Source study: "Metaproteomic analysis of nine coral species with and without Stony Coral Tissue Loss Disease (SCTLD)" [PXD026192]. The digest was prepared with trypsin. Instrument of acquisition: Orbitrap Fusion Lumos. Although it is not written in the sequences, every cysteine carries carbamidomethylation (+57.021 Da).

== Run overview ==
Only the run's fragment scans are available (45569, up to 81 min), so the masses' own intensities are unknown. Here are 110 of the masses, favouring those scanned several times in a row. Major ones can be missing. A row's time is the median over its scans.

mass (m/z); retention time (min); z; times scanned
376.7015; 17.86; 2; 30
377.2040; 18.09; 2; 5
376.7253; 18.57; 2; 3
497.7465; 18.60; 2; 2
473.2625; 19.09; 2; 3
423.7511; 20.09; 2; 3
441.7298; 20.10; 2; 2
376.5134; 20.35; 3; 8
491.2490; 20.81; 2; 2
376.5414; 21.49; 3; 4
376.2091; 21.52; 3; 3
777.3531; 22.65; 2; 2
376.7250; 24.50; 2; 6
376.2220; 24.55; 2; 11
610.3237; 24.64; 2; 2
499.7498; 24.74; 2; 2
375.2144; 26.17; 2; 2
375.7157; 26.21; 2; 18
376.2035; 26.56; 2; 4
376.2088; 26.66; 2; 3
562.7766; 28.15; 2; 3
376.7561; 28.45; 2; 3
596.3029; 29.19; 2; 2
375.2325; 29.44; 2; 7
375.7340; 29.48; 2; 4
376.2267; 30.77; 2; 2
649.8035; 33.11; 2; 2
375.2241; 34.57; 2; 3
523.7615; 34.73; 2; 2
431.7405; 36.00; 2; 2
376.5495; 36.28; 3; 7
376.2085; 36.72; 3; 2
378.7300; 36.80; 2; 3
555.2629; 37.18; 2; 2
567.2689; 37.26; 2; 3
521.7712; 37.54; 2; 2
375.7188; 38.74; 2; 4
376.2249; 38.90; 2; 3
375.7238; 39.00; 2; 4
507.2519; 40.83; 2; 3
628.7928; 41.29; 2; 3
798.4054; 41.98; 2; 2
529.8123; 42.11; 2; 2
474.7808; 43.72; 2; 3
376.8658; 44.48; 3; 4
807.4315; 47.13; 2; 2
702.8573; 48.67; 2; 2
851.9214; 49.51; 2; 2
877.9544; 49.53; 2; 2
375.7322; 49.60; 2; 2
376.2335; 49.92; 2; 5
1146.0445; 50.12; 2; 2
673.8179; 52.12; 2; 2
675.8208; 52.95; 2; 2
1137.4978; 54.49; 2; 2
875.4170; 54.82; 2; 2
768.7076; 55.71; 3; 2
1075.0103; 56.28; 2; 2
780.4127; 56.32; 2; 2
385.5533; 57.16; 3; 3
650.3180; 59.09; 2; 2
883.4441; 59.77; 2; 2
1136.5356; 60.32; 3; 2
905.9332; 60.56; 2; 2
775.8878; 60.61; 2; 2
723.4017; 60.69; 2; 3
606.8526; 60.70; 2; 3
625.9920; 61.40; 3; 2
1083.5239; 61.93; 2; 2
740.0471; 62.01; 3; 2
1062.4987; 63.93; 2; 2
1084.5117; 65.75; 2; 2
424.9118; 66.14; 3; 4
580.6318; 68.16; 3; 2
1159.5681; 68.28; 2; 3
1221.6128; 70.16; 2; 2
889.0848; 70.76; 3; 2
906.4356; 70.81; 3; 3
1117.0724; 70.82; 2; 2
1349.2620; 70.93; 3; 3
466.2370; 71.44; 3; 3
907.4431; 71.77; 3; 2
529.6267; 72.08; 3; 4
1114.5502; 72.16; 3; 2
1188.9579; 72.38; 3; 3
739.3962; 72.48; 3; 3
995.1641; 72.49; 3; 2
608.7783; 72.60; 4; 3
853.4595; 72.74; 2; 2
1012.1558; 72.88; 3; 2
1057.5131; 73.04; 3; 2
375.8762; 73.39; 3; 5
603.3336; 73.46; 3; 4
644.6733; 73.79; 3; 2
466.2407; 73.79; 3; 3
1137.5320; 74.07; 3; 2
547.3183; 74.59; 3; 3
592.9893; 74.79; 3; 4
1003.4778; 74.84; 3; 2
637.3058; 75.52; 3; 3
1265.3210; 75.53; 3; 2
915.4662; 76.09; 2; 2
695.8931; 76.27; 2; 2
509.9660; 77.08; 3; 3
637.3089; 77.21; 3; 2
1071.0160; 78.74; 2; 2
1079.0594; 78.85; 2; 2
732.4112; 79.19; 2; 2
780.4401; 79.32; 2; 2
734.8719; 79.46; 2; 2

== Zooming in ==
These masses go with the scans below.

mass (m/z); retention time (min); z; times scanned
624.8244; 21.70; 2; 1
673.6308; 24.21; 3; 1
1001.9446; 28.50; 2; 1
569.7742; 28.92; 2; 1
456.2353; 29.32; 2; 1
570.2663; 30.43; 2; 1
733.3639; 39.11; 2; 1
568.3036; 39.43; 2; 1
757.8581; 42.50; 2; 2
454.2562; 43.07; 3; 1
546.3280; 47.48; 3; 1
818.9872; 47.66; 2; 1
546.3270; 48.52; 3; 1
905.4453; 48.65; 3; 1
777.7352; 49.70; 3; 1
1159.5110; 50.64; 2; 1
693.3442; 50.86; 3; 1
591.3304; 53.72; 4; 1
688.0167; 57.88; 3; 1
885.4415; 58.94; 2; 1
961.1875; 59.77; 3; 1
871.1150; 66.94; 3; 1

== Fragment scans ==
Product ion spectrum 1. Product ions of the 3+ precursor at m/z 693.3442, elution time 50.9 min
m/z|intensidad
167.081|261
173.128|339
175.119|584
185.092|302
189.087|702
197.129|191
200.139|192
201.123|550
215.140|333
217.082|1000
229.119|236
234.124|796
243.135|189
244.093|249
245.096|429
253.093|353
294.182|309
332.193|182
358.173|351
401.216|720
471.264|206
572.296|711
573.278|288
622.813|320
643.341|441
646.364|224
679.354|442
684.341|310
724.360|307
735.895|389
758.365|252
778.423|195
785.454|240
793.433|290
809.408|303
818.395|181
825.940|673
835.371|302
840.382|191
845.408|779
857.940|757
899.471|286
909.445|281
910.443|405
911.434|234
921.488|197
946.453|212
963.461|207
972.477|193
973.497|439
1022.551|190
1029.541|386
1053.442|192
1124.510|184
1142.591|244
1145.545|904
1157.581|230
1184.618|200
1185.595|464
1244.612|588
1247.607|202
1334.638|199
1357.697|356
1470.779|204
Peak labels:
- 175.119: y1
- 189.087: a2
- 201.123: int. DL-CO
- 215.140: int. LE-CO
- 217.082: b2
- 229.119: int. DL
- 243.135: int. LE
- 245.096: int. PM[Oxidation]
- 401.216: y3
- 471.264: int. PM[Oxidation]IL
- 572.296: y15^3
- 573.278: y10^2
- 622.813: y11^2
- 643.341: y5
- 679.354: y12^2
- 735.895: y13^2
- 758.365: y6
- 809.408: y14^2
- 825.940: y15-CH4SO^2
- 845.408: y7
- 857.940: y15^2
- 973.497: y8
- 1145.545: y10
- 1244.612: y11
- 1357.697: y12
- 1470.779: y13
Proposed peptides: {"SEFPM[Oxidation]ILVGN[Deamidated]KSDLEPER": "98%"}

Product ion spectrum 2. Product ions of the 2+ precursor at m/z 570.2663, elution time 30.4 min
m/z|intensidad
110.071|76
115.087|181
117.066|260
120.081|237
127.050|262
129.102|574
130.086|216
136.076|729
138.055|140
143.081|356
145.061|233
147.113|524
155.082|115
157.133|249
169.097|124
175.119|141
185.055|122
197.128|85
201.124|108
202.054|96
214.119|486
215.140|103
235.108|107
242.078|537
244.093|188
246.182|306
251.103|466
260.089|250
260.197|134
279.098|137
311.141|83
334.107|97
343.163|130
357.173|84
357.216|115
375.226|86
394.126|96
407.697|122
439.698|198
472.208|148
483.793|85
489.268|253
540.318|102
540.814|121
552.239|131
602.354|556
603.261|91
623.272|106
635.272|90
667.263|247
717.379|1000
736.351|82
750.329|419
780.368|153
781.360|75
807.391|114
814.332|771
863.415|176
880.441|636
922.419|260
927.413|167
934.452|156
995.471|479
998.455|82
Peak labels:
- 117.066: a2
- 127.050: b2-H2O
- 129.102: y1-H2O
- 130.086: y1-NH3
- 136.076: imm(Y)
- 145.061: b2
- 147.113: y1
- 242.078: b3-H2O
- 244.093: int. NE
- 246.182: y2
- 251.103: int. DY-CO
- 260.089: b3
- 279.098: int. DY
- 343.163: int. N[Deamidated]LN
- 357.216: y3-H2O
- 375.226: y3
- 394.126: int. DYN[Deamidated]
- 472.208: int. N[Deamidated]LNE
- 489.268: y4
- 602.354: y5
- 717.379: y6
- 863.415: y7-NH3
- 880.441: y7
- 995.471: y8
Proposed peptides: {"GSDYN[Deamidated]LNEVK": "99%"}

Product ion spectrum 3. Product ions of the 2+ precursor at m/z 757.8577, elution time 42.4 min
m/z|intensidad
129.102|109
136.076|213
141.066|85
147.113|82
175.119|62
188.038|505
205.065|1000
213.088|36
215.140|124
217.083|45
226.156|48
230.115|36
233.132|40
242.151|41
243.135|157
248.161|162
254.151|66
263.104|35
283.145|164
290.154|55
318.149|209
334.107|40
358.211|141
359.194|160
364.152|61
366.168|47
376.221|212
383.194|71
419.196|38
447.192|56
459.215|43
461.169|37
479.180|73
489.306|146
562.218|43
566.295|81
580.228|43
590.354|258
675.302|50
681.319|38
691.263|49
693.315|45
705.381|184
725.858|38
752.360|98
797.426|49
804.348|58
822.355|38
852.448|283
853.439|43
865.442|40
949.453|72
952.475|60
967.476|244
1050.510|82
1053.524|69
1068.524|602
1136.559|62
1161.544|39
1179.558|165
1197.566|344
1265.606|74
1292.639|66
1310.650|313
Peak labels:
- 129.102: y1-H2O
- 141.066: b2-CH4SO
- 147.113: y1
- 205.065: b2
- 215.140: int. TL
- 217.083: int. TN[Deamidated]
- 230.115: int. QT
- 242.151: int. LQ
- 243.135: int. LE
- 248.161: y2
- 254.151: b3-CH4SO
- 263.104: int. N[Deamidated]F
- 290.154: a3
- 318.149: b3
- 358.211: y3-H2O
- 359.194: y3-NH3
- 364.152: int. TN[Deamidated]F
- 376.221: y3
- 383.194: b4-CH4SO
- 419.196: a4
- 447.192: b4
- 479.180: int. TN[Deamidated]FN[Deamidated]
- 489.306: y4
- 590.354: y5
- 705.381: y6
- 725.858: precursor-CH4SO^2
- 852.448: y7
- 967.476: y8
- 1050.510: y9-H2O
- 1068.524: y9
- 1179.558: y10-H2O
- 1197.566: y10
- 1292.639: y11-H2O
- 1310.650: y11
Proposed peptides: {"GM[Oxidation]LETN[Deamidated]FN[Deamidated]TLQTK": "99%"}

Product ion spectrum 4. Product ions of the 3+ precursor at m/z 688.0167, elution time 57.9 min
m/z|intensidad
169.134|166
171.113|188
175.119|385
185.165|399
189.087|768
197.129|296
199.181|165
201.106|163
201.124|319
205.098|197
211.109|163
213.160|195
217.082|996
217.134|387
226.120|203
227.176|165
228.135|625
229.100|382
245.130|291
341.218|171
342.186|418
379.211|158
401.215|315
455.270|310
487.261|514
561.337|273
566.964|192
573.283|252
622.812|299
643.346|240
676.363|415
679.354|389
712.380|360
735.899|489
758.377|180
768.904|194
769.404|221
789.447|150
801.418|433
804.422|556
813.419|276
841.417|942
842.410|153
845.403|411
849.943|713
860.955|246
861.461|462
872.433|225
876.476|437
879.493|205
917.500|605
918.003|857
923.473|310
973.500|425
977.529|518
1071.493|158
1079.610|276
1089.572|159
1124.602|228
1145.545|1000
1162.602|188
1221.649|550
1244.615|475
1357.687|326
Compared with scan 1, the neutral mass is about 15.98 Da lighter. Shared peaks include that scan's y8, y10, y10^2, y11, y11^2, y12, y12^2 and y13^2. Moved by the same mass, divided by the ion's charge: that scan's y14^2 to 801.418, y15^2 to 849.943, y15^3 to 566.964.
Peak labels:
- 175.119: y1
- 185.165: int. LV-CO
- 189.087: a2
- 199.181: int. IL-CO
- 201.106: int. PM-CO
- 213.160: int. LV
- 217.082: b2
- 217.134: int. FP-CO
- 227.176: int. IL
- 229.100: int. PM
- 245.130: int. FP
- 342.186: int. PMI
- 401.215: y3
- 455.270: int. PMIL
- 566.964: y15^3
- 573.283: y10^2
- 622.812: y11^2
- 643.346: y5
- 679.354: y12^2
- 735.899: y13^2
- 758.377: y6
- 801.418: y14^2
- 845.403: y7
- 849.943: y15^2
- 923.473: y16^2
- 973.500: y8
- 1071.493: y9-NH3
- 1145.545: y10
- 1244.615: y11
- 1357.687: y12
Proposed peptides: {"SEFPMILVGN[Deamidated]KSDLEPER": "98%"}

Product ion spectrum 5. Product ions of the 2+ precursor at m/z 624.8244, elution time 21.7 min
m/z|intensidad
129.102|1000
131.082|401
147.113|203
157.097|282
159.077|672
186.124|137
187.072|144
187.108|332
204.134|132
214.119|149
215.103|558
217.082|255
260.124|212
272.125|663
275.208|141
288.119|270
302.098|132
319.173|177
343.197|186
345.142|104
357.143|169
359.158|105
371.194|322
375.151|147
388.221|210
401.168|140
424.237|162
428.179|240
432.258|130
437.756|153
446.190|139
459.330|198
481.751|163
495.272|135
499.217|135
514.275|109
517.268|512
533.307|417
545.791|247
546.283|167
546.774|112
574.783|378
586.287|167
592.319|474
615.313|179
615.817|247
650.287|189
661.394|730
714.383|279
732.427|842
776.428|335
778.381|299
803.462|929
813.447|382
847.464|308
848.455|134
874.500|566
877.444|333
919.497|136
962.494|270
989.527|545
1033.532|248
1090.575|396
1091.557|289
Peak labels:
- 129.102: y1-H2O
- 131.082: a2
- 147.113: y1
- 159.077: b2
- 214.119: int. AAA
- 260.124: b3
- 275.208: y2
- 288.119: int. ATN[Deamidated]
- 345.142: int. AASD
- 357.143: b4-H2O
- 359.158: int. ATN[Deamidated]A
- 375.151: b4
- 428.179: b5-H2O
- 437.756: y9^2
- 446.190: b5
- 459.330: y4
- 495.272: y10^2
- 499.217: b6-H2O
- 545.791: y11^2
- 615.817: precursor-H2O^2
- 661.394: y6
- 732.427: y7
- 803.462: y8
- 874.500: y9
- 989.527: y10
- 1090.575: y11
Proposed peptides: {"SATN[Deamidated]AAASDALKK": "99%"}

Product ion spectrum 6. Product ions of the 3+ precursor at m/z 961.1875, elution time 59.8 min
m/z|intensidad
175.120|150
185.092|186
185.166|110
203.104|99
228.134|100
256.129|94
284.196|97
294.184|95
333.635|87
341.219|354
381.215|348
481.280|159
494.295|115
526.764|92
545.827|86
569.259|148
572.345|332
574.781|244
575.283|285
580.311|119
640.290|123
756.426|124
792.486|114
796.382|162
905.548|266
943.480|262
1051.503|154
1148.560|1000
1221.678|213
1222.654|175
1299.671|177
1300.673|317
Peak labels:
- 256.129: int. PSA
- 569.259: int. PPSATD
- 574.781: y12^2
- 575.283: y12^2 13C
- 580.311: y6
- 796.382: y8
- 1051.503: y11
- 1148.560: y12
- 1221.678: b12
Proposed peptides: {"ATNPPTSKPLTIPSITLPPSATDAFSAGK as its M+1 isotope": "60%", "something unlisted": "40%"}

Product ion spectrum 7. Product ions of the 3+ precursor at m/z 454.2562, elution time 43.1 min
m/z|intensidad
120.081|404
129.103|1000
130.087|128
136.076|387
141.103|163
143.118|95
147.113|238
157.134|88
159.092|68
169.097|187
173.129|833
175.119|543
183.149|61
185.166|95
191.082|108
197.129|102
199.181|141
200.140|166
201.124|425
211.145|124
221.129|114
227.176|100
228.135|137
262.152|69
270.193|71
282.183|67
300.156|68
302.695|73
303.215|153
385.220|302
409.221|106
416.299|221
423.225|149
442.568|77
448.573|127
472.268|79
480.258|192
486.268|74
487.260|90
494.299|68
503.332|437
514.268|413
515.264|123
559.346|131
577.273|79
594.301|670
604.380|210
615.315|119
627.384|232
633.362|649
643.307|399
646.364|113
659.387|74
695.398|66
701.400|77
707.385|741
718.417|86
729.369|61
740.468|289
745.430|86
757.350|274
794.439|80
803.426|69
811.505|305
Peak labels:
- 175.119: y1
- 200.140: y3-NH3^2
- 270.193: b2
- 303.215: y2
- 385.220: b3
- 416.299: y3
- 486.268: a4
- 503.332: y4
- 514.268: b4
- 615.315: a5
- 643.307: b5
- 757.350: b6
Proposed peptides: {"RLDEENVSLKR as its M+2 isotope": "99%"}

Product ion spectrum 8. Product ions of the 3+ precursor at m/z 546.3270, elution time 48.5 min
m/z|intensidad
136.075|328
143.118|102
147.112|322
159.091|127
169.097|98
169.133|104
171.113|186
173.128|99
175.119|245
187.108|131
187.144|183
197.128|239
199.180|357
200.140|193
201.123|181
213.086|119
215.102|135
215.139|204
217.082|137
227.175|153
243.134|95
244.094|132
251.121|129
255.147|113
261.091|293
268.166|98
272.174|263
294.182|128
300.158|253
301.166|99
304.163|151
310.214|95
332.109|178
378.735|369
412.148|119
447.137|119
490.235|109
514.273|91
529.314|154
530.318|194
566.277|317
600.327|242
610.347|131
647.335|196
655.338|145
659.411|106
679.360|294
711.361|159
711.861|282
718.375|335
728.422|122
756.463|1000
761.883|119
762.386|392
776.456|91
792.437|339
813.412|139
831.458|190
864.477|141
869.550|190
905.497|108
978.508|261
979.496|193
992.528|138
Peak labels:
- 147.112: y1
- 199.180: a2
- 227.175: b2
- 268.166: int. IPG
- 378.735: y7^2
- 655.338: b6
- 659.411: y6
- 756.463: y7
- 864.477: b8-NH3
- 869.550: y8
Proposed peptides: {"ILQDQGIIPGIKVDK": "75%", "LLQDQGIIPGIKVDK": "15%"}

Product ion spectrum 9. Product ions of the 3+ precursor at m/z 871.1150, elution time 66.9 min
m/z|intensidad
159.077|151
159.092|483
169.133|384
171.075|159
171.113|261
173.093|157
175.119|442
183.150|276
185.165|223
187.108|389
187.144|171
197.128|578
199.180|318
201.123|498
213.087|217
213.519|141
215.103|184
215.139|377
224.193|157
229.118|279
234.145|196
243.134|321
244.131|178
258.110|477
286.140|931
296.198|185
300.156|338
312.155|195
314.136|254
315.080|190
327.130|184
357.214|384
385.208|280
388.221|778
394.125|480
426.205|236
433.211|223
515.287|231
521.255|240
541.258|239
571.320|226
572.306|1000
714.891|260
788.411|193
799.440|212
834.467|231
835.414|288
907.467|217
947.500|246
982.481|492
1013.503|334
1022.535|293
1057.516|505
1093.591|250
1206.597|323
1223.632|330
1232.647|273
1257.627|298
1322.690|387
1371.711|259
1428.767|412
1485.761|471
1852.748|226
Peak labels:
- 159.092: y3-H2O^2
- 171.113: b2
- 234.145: y2
- 286.140: b3
- 314.136: int. PDT
- 357.214: a4
- 385.208: b4
- 521.255: y5
- 541.258: int. PDTNL
- 835.414: y8
- 907.467: y16^2
- 982.481: y9
- 1013.503: y18^2
- 1206.597: y11-NH3
- 1223.632: y11
- 1322.690: y12
- 1485.761: y13
Proposed peptides: {"LGDVLSPDTNLYVQLFGEKGETSK as its M+1 isotope": "85%", "LGDVLSPDTN[Deamidated]LYVQLFGEKGETSK": "10%"}

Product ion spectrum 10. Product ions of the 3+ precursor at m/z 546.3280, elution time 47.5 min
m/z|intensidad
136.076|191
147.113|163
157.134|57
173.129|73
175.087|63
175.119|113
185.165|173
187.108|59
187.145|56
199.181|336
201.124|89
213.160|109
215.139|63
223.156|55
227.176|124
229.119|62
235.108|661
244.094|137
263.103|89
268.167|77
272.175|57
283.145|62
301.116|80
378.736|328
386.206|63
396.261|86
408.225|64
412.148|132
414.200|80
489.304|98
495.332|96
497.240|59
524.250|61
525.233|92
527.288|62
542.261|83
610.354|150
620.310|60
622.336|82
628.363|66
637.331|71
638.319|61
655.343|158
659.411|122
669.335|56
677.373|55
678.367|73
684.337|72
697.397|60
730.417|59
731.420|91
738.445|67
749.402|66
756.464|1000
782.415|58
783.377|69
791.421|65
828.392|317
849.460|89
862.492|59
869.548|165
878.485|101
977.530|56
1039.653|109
Peak labels:
- 147.113: y1
- 199.181: a2
- 227.176: b2
- 268.167: int. IPG
- 301.116: int. DQG
- 378.736: y7^2
- 396.261: int. PGIK
- 414.200: int. DQGI
- 489.304: y4
- 495.332: int. PGIKV
- 610.354: int. PGIKVD
- 637.331: b6-H2O
- 638.319: b6-NH3
- 655.343: b6
- 659.411: y6
- 697.397: y13-NH3^2
- 756.464: y7
- 869.548: y8
- 1039.653: y10
Proposed peptides: {"ILQDQGIIPGIKVDK": "80%", "LLQDQGIIPGIKVDK": "20%"}

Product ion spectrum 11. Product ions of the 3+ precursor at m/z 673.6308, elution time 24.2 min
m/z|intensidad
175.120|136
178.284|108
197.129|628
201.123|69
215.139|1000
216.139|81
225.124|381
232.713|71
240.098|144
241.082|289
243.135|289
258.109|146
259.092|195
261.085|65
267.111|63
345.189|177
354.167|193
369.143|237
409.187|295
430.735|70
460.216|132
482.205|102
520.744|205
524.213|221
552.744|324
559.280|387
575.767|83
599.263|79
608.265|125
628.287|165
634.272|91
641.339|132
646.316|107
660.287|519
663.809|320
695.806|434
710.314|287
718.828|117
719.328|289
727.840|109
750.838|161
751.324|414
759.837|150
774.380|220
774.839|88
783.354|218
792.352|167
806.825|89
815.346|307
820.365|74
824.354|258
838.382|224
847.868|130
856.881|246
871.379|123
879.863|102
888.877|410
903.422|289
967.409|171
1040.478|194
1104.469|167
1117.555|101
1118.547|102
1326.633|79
Peak labels:
- 175.120: y1
- 215.139: a2
- 225.124: b2-H2O
- 240.098: int. EQ-H2O
- 241.082: int. EE-H2O
- 243.135: b2
- 258.109: int. EQ
- 259.092: int. EE
- 267.111: int. HE
- 345.189: y3-CH4SO
- 354.167: b3-H2O
- 409.187: y3
- 460.216: y4-CH4SO
- 520.744: y9-CH4SO^2
- 524.213: y4
- 552.744: y9^2
- 559.280: y5-CH4SO
- 608.265: y10-NH3^2
- 628.287: y11-CH4SO^2
- 646.316: y6-CH4SO
- 660.287: y11^2
- 663.809: y12-CH4SO^2
- 695.806: y12^2
- 710.314: y6
- 727.840: y13-CH4SO^2
- 750.838: y13-H2O^2
- 751.324: y13-NH3^2
- 759.837: y13^2
- 774.380: y7-CH4SO
- 792.352: y14-CH4SO^2
- 815.346: y14-H2O^2
- 820.365: y7-H2O
- 824.354: y14^2
- 838.382: y7
- 856.881: y15-CH4SO^2
- 879.863: y15-H2O^2
- 888.877: y15^2
- 903.422: y8-CH4SO
- 967.409: y8
- 1040.478: y9-CH4SO
- 1104.469: y9
Proposed peptides: {"ELEEQASQHEQSVN[Deamidated]SM[Oxidation]R": "99%"}

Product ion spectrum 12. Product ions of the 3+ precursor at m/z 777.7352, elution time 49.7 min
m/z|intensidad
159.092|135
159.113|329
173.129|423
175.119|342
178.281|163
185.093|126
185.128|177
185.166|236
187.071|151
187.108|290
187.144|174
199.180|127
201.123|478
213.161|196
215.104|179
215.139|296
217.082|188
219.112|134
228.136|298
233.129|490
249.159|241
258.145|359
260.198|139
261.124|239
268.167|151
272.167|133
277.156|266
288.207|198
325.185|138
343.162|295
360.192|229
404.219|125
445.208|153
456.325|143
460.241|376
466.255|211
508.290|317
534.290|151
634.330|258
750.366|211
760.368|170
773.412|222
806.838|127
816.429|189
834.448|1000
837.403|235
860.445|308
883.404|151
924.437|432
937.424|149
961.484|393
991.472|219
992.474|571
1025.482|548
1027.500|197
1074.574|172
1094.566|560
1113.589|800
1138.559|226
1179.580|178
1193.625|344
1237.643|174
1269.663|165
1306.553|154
Peak labels:
- 173.129: a2
- 187.144: y3^2
- 201.123: b2
- 260.198: y2
- 360.192: int. PYV
- 466.255: b9^2
- 508.290: b5
- 750.366: y6
- 816.429: b8-H2O
- 834.448: b8
- 837.403: y7
- 924.437: y8
- 961.484: y9-CH4SO
- 1025.482: y9
- 1027.500: b19-H2O^2
- 1074.574: y10-CH4SO
- 1094.566: b10
- 1113.589: y20-H2O^2
- 1138.559: y10
- 1193.625: b11
- 1237.643: y11
Proposed peptides: {"SIAVHPTQPYVLTSSDDM[Oxidation]LIK": "99%"}

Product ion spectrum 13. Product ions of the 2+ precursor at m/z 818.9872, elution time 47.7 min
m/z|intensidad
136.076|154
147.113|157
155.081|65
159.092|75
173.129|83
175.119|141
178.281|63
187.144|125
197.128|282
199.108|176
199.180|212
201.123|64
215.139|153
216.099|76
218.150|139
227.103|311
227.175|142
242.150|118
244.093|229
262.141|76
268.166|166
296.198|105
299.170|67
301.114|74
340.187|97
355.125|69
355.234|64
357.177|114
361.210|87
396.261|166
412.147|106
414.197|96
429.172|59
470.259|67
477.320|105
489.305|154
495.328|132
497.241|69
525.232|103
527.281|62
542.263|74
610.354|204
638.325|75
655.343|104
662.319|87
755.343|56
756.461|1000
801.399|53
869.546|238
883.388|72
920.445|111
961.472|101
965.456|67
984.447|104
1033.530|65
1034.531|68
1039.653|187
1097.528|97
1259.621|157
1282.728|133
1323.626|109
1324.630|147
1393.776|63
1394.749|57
Peak labels:
- 147.113: y1
- 199.180: a2
- 227.175: b2
- 262.141: y2
- 268.166: int. IPG
- 299.170: int. QGI
- 301.114: int. DQG
- 355.234: b3
- 357.177: int. LQD
- 361.210: y3
- 396.261: int. PGIK
- 414.197: int. DQGI
- 429.172: int. QDQG
- 470.259: b4
- 489.305: y4
- 495.328: int. PGIKV
- 610.354: int. PGIKVD
- 638.325: b6-NH3
- 655.343: b6
- 756.461: y7
- 869.546: y8
- 1039.653: y10
- 1282.728: y12
- 1393.776: y13-NH3
Proposed peptides: {"ILQDQGIIPGIKVDK": "80%", "LLQDQGIIPGIKVDK": "20%"}

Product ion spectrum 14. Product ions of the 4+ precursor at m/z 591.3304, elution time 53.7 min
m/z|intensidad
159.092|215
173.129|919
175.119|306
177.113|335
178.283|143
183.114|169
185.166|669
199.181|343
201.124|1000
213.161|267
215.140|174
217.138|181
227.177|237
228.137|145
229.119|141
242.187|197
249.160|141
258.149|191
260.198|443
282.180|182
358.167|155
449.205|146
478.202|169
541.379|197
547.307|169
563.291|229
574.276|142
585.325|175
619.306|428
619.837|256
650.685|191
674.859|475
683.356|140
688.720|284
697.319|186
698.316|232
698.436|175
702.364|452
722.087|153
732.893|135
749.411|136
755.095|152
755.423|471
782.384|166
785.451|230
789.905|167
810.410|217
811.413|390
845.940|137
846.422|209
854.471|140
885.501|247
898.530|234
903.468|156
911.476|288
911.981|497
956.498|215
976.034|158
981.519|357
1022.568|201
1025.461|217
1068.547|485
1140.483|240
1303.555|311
Peak labels:
- 173.129: a2
- 183.114: b2-H2O
- 201.124: b2
- 242.187: y2-H2O
- 260.198: y2
- 282.180: b3-H2O
- 541.379: b5
- 650.685: y17^3
- 674.859: y12-NH3^2
- 683.356: y12^2
- 732.893: y13^2
- 755.095: y20^3
- 785.451: b7
- 885.501: y8
- 898.530: b8
- 911.476: b16^2
- 911.981: b16^2 13C
- 1022.568: y9
Proposed peptides: {"VTVLKDELVQSQHEQSPAIIK": "99%"}

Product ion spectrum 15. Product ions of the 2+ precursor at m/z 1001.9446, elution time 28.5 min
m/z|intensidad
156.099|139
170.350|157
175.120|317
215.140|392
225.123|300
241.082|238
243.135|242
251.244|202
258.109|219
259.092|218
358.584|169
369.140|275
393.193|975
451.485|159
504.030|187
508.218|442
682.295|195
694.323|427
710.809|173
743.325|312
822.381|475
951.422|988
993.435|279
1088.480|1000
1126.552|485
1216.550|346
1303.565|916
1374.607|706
Relative to scan 11, this peptide measures about 16.00 Da lighter. Recurring here: that scan's b2 and y1. Shifted by that mass: that scan's y3 to 393.193, y4 to 508.218, y6 to 694.323, y7 to 822.381, y8 to 951.422.
Peak labels:
- 175.120: y1
- 215.140: a2
- 225.123: b2-H2O
- 241.082: int. EE-H2O
- 243.135: b2
- 258.109: int. EQ
- 259.092: int. EE
- 393.193: y3
- 508.218: y4
- 682.295: b6-H2O
- 694.323: y6
- 743.325: y13-NH3^2
- 822.381: y7
- 951.422: y8
- 993.435: precursor-NH3^2
- 1088.480: y9
- 1216.550: y10
- 1303.565: y11
- 1374.607: y12
Proposed peptides: {"ELEEQASQHEQSVN[Deamidated]SMR": "99%"}

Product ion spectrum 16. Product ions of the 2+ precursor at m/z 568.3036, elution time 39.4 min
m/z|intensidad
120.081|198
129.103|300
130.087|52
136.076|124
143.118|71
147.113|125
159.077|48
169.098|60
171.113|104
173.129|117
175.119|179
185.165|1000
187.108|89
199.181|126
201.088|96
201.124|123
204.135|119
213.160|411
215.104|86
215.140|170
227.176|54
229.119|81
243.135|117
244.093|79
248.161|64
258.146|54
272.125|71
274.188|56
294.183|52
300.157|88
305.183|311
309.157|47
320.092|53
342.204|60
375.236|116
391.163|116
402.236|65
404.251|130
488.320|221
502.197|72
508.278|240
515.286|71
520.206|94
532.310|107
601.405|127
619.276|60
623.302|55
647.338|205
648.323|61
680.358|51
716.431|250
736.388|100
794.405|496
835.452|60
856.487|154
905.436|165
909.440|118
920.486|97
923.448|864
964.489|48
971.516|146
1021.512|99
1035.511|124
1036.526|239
Peak labels:
- 129.103: y1-H2O
- 130.087: y1-NH3
- 136.076: imm(Y)
- 143.118: a2
- 147.113: y1
- 171.113: b2
- 248.161: y2
- 300.157: b3
- 508.278: y4
- 623.302: y5
- 736.388: y6
- 835.452: y7
- 964.489: y8
- 1021.512: y9
Proposed peptides: {"LGEVLDPYTK as its M+1 isotope": "90%"}

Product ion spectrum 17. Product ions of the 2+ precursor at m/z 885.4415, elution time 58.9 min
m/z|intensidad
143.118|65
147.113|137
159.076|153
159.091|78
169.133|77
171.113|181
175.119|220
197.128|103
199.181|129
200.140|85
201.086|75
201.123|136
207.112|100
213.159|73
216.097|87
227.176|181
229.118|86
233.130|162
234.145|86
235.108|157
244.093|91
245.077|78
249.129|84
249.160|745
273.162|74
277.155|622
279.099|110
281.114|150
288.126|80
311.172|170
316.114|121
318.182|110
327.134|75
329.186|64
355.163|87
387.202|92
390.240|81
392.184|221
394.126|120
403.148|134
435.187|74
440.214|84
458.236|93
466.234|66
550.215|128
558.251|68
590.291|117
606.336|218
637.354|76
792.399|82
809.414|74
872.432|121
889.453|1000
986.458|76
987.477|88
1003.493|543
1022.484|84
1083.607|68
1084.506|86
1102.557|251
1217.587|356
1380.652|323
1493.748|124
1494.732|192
Peak labels:
- 175.119: y1
- 199.181: int. LL-CO
- 227.176: int. LL
- 244.093: int. GEG
- 249.160: a2
- 277.155: b2
- 279.099: int. YD
- 311.172: int. VNP
- 390.240: b3
- 392.184: int. LYD
- 606.336: y5
- 792.399: y7
- 872.432: y8-NH3
- 889.453: y8
- 986.458: y9-NH3
- 1003.493: y9
- 1102.557: y10
- 1217.587: y11
- 1380.652: y12
- 1493.748: y13
Proposed peptides: {"YLLYDVNPGEGFNLR": "90%"}

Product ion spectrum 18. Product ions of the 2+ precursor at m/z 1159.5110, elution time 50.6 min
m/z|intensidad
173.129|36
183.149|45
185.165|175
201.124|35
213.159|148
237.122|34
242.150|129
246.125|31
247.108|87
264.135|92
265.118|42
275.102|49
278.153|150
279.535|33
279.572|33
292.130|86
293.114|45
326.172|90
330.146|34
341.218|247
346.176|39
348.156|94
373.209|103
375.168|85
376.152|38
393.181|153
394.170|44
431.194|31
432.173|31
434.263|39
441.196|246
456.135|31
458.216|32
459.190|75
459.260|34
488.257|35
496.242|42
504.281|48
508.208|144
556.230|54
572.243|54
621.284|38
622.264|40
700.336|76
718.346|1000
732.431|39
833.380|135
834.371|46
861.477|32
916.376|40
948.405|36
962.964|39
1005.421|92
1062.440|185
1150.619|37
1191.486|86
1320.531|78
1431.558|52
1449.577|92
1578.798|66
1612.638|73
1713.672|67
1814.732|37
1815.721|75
Peak labels:
- 185.165: a2
- 213.159: b2
- 237.122: int. YT-CO
- 242.150: int. LQ
- 247.108: int. YT-H2O
- 264.135: int. QY-CO
- 265.118: int. YT
- 275.102: int. YE-H2O
- 278.153: y2
- 292.130: int. QY
- 293.114: int. YE
- 326.172: int. DPL
- 341.218: b3
- 375.168: y3-H2O
- 376.152: y3-NH3
- 393.181: y3
- 441.196: int. DDPL
- 504.281: b4
- 508.208: y4
- 572.243: int. PLN[Deamidated]DM
- 621.284: y5
- 700.336: y6-H2O
- 718.346: y6
- 833.380: y7
- 948.405: y8
- 1005.421: y9
- 1062.440: y10
- 1191.486: y11
- 1320.531: y12
- 1431.558: y13-H2O
- 1449.577: y13
- 1612.638: y14
- 1713.672: y15
- 1814.732: y16
- 1815.721: y16 13C
Proposed peptides: {"VLQYTTYEEEGGDDPLN[Deamidated]DMK": "99%"}

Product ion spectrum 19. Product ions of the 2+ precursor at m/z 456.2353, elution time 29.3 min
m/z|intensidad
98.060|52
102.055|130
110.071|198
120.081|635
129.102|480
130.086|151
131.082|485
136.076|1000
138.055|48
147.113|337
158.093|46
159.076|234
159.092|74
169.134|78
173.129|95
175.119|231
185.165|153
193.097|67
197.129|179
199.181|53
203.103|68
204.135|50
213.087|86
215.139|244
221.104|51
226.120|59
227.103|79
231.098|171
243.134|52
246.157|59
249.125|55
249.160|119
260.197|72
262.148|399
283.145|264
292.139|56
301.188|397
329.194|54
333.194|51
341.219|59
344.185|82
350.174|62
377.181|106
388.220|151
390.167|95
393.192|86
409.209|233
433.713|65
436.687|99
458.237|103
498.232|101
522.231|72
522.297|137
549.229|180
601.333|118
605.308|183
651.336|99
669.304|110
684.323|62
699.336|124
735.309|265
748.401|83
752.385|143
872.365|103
Peak labels:
- 120.081: imm(F)
- 129.102: y1-H2O
- 130.086: y1-NH3
- 136.076: imm(Y)
- 147.113: y1
- 204.135: y2
- 283.145: a2
- 301.188: y3
- 388.220: y4
- 601.333: y6
- 748.401: y7
Proposed peptides: {"YFNVSPGK": "99%"}

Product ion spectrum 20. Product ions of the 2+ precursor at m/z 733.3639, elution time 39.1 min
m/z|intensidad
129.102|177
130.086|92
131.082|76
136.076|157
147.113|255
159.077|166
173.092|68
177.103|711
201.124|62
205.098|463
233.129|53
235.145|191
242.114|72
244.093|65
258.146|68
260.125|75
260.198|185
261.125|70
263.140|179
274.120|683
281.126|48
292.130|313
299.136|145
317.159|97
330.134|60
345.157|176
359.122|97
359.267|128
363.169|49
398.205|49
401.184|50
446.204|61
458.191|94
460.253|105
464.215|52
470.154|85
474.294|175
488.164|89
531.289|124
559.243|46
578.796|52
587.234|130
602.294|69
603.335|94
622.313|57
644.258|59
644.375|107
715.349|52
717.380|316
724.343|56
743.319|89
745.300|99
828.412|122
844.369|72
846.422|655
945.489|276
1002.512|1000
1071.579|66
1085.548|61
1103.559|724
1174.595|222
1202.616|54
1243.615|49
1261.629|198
Peak labels: nothing assigned
Proposed peptides: no peptide assigned

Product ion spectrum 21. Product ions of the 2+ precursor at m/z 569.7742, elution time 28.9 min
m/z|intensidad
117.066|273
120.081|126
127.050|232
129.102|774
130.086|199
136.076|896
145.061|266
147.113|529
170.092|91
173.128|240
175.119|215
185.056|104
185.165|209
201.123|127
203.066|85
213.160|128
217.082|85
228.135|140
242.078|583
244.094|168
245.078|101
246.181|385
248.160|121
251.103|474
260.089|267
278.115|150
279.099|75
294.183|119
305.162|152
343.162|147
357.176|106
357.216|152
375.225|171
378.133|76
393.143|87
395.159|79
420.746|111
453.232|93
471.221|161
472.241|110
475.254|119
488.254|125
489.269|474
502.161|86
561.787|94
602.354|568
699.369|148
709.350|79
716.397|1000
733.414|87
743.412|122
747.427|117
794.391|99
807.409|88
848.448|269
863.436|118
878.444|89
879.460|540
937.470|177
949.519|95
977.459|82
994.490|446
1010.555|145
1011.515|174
Compared with scan 2, the neutral mass is about 0.98 Da lighter. Shared peaks include that scan's b2, b3, y1, y2, y3, y4 and y5. Moved by the same mass: that scan's y6 to 716.397, y7 to 879.460, y8 to 994.490.
Peak labels:
- 117.066: a2
- 127.050: b2-H2O
- 129.102: y1-H2O
- 130.086: y1-NH3
- 136.076: imm(Y)
- 145.061: b2
- 147.113: y1
- 185.056: int. SD-H2O
- 203.066: int. SD
- 228.135: int. NL
- 242.078: b3-H2O
- 244.094: int. NE
- 246.181: y2
- 251.103: int. DY-CO
- 260.089: b3
- 278.115: int. YN
- 279.099: int. DY
- 343.162: int. NEV
- 357.176: int. LNE
- 357.216: y3-H2O
- 375.225: y3
- 393.143: int. DYN
- 471.221: int. NLNE
- 472.241: y4-NH3
- 489.269: y4
- 602.354: y5
- 699.369: y6-NH3
- 716.397: y6
- 879.460: y7
- 977.459: y8-NH3
- 994.490: y8
Proposed peptides: {"GSDYNLNEVK": "99%"}

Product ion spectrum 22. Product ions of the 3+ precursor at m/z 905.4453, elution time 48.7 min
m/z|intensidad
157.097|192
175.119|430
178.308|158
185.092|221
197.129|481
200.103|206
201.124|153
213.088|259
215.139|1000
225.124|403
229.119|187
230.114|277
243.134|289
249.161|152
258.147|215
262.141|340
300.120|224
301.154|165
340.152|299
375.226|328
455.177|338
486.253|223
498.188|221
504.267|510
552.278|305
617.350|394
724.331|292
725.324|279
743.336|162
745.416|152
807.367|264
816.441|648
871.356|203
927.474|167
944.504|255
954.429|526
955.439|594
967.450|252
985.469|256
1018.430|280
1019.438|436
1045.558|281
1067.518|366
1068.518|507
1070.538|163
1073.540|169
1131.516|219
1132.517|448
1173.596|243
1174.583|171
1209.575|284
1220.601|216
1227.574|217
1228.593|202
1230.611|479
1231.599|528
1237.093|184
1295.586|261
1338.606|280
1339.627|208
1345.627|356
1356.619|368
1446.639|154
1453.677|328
Peak labels:
- 200.103: int. QA
- 201.124: int. LD-CO
- 215.139: a2
- 225.124: b2-H2O
- 229.119: int. LD
- 230.114: int. TQ
- 243.134: b2
- 262.141: y2
- 340.152: b3-H2O
- 375.226: y3
- 455.177: b4-H2O
- 486.253: y4-H2O
- 504.267: y4
- 617.350: y5
- 745.416: y6
- 816.441: y7
- 927.474: y8-NH3
- 944.504: y8
- 967.450: b8-H2O
- 985.469: b8
- 1045.558: y9
- 1173.596: y11
- 1209.575: b10-H2O
- 1227.574: b10
- 1230.611: y12
- 1338.606: b11-H2O
- 1339.627: b11-NH3
- 1356.619: b11
Proposed peptides: {"ELDDLNERLEEQGGATQAQIELN[Deamidated]K": "99%"}

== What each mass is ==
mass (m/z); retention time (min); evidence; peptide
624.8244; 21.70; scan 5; SATN[Deamidated]AAASDALKK
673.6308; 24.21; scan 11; ELEEQASQHEQSVN[Deamidated]SM[Oxidation]R
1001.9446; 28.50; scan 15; ELEEQASQHEQSVN[Deamidated]SMR
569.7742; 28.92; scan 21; GSDYNLNEVK
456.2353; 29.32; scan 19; YFNVSPGK
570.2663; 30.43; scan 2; GSDYN[Deamidated]LNEVK
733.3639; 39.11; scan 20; unassigned
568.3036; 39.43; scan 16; LGEVLDPYTK as its M+1 isotope
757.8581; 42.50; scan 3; GM[Oxidation]LETN[Deamidated]FN[Deamidated]TLQTK
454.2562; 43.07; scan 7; RLDEENVSLKR as its M+2 isotope
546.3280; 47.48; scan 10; ILQDQGIIPGIKVDK (I or L uncertain)
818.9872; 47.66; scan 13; ILQDQGIIPGIKVDK (I or L uncertain)
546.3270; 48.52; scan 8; ILQDQGIIPGIKVDK (I or L uncertain)
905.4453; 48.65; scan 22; ELDDLNERLEEQGGATQAQIELN[Deamidated]K
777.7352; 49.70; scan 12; SIAVHPTQPYVLTSSDDM[Oxidation]LIK
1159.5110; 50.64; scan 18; VLQYTTYEEEGGDDPLN[Deamidated]DMK
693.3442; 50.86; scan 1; SEFPM[Oxidation]ILVGN[Deamidated]KSDLEPER
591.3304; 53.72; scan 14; VTVLKDELVQSQHEQSPAIIK
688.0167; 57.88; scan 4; SEFPMILVGN[Deamidated]KSDLEPER
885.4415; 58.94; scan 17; YLLYDVNPGEGFNLR
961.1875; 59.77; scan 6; ATNPPTSKPLTIPSITLPPSATDAFSAGK as its M+1 isotope (uncertain)
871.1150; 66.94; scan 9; LGDVLSPDTNLYVQLFGEKGETSK as its M+1 isotope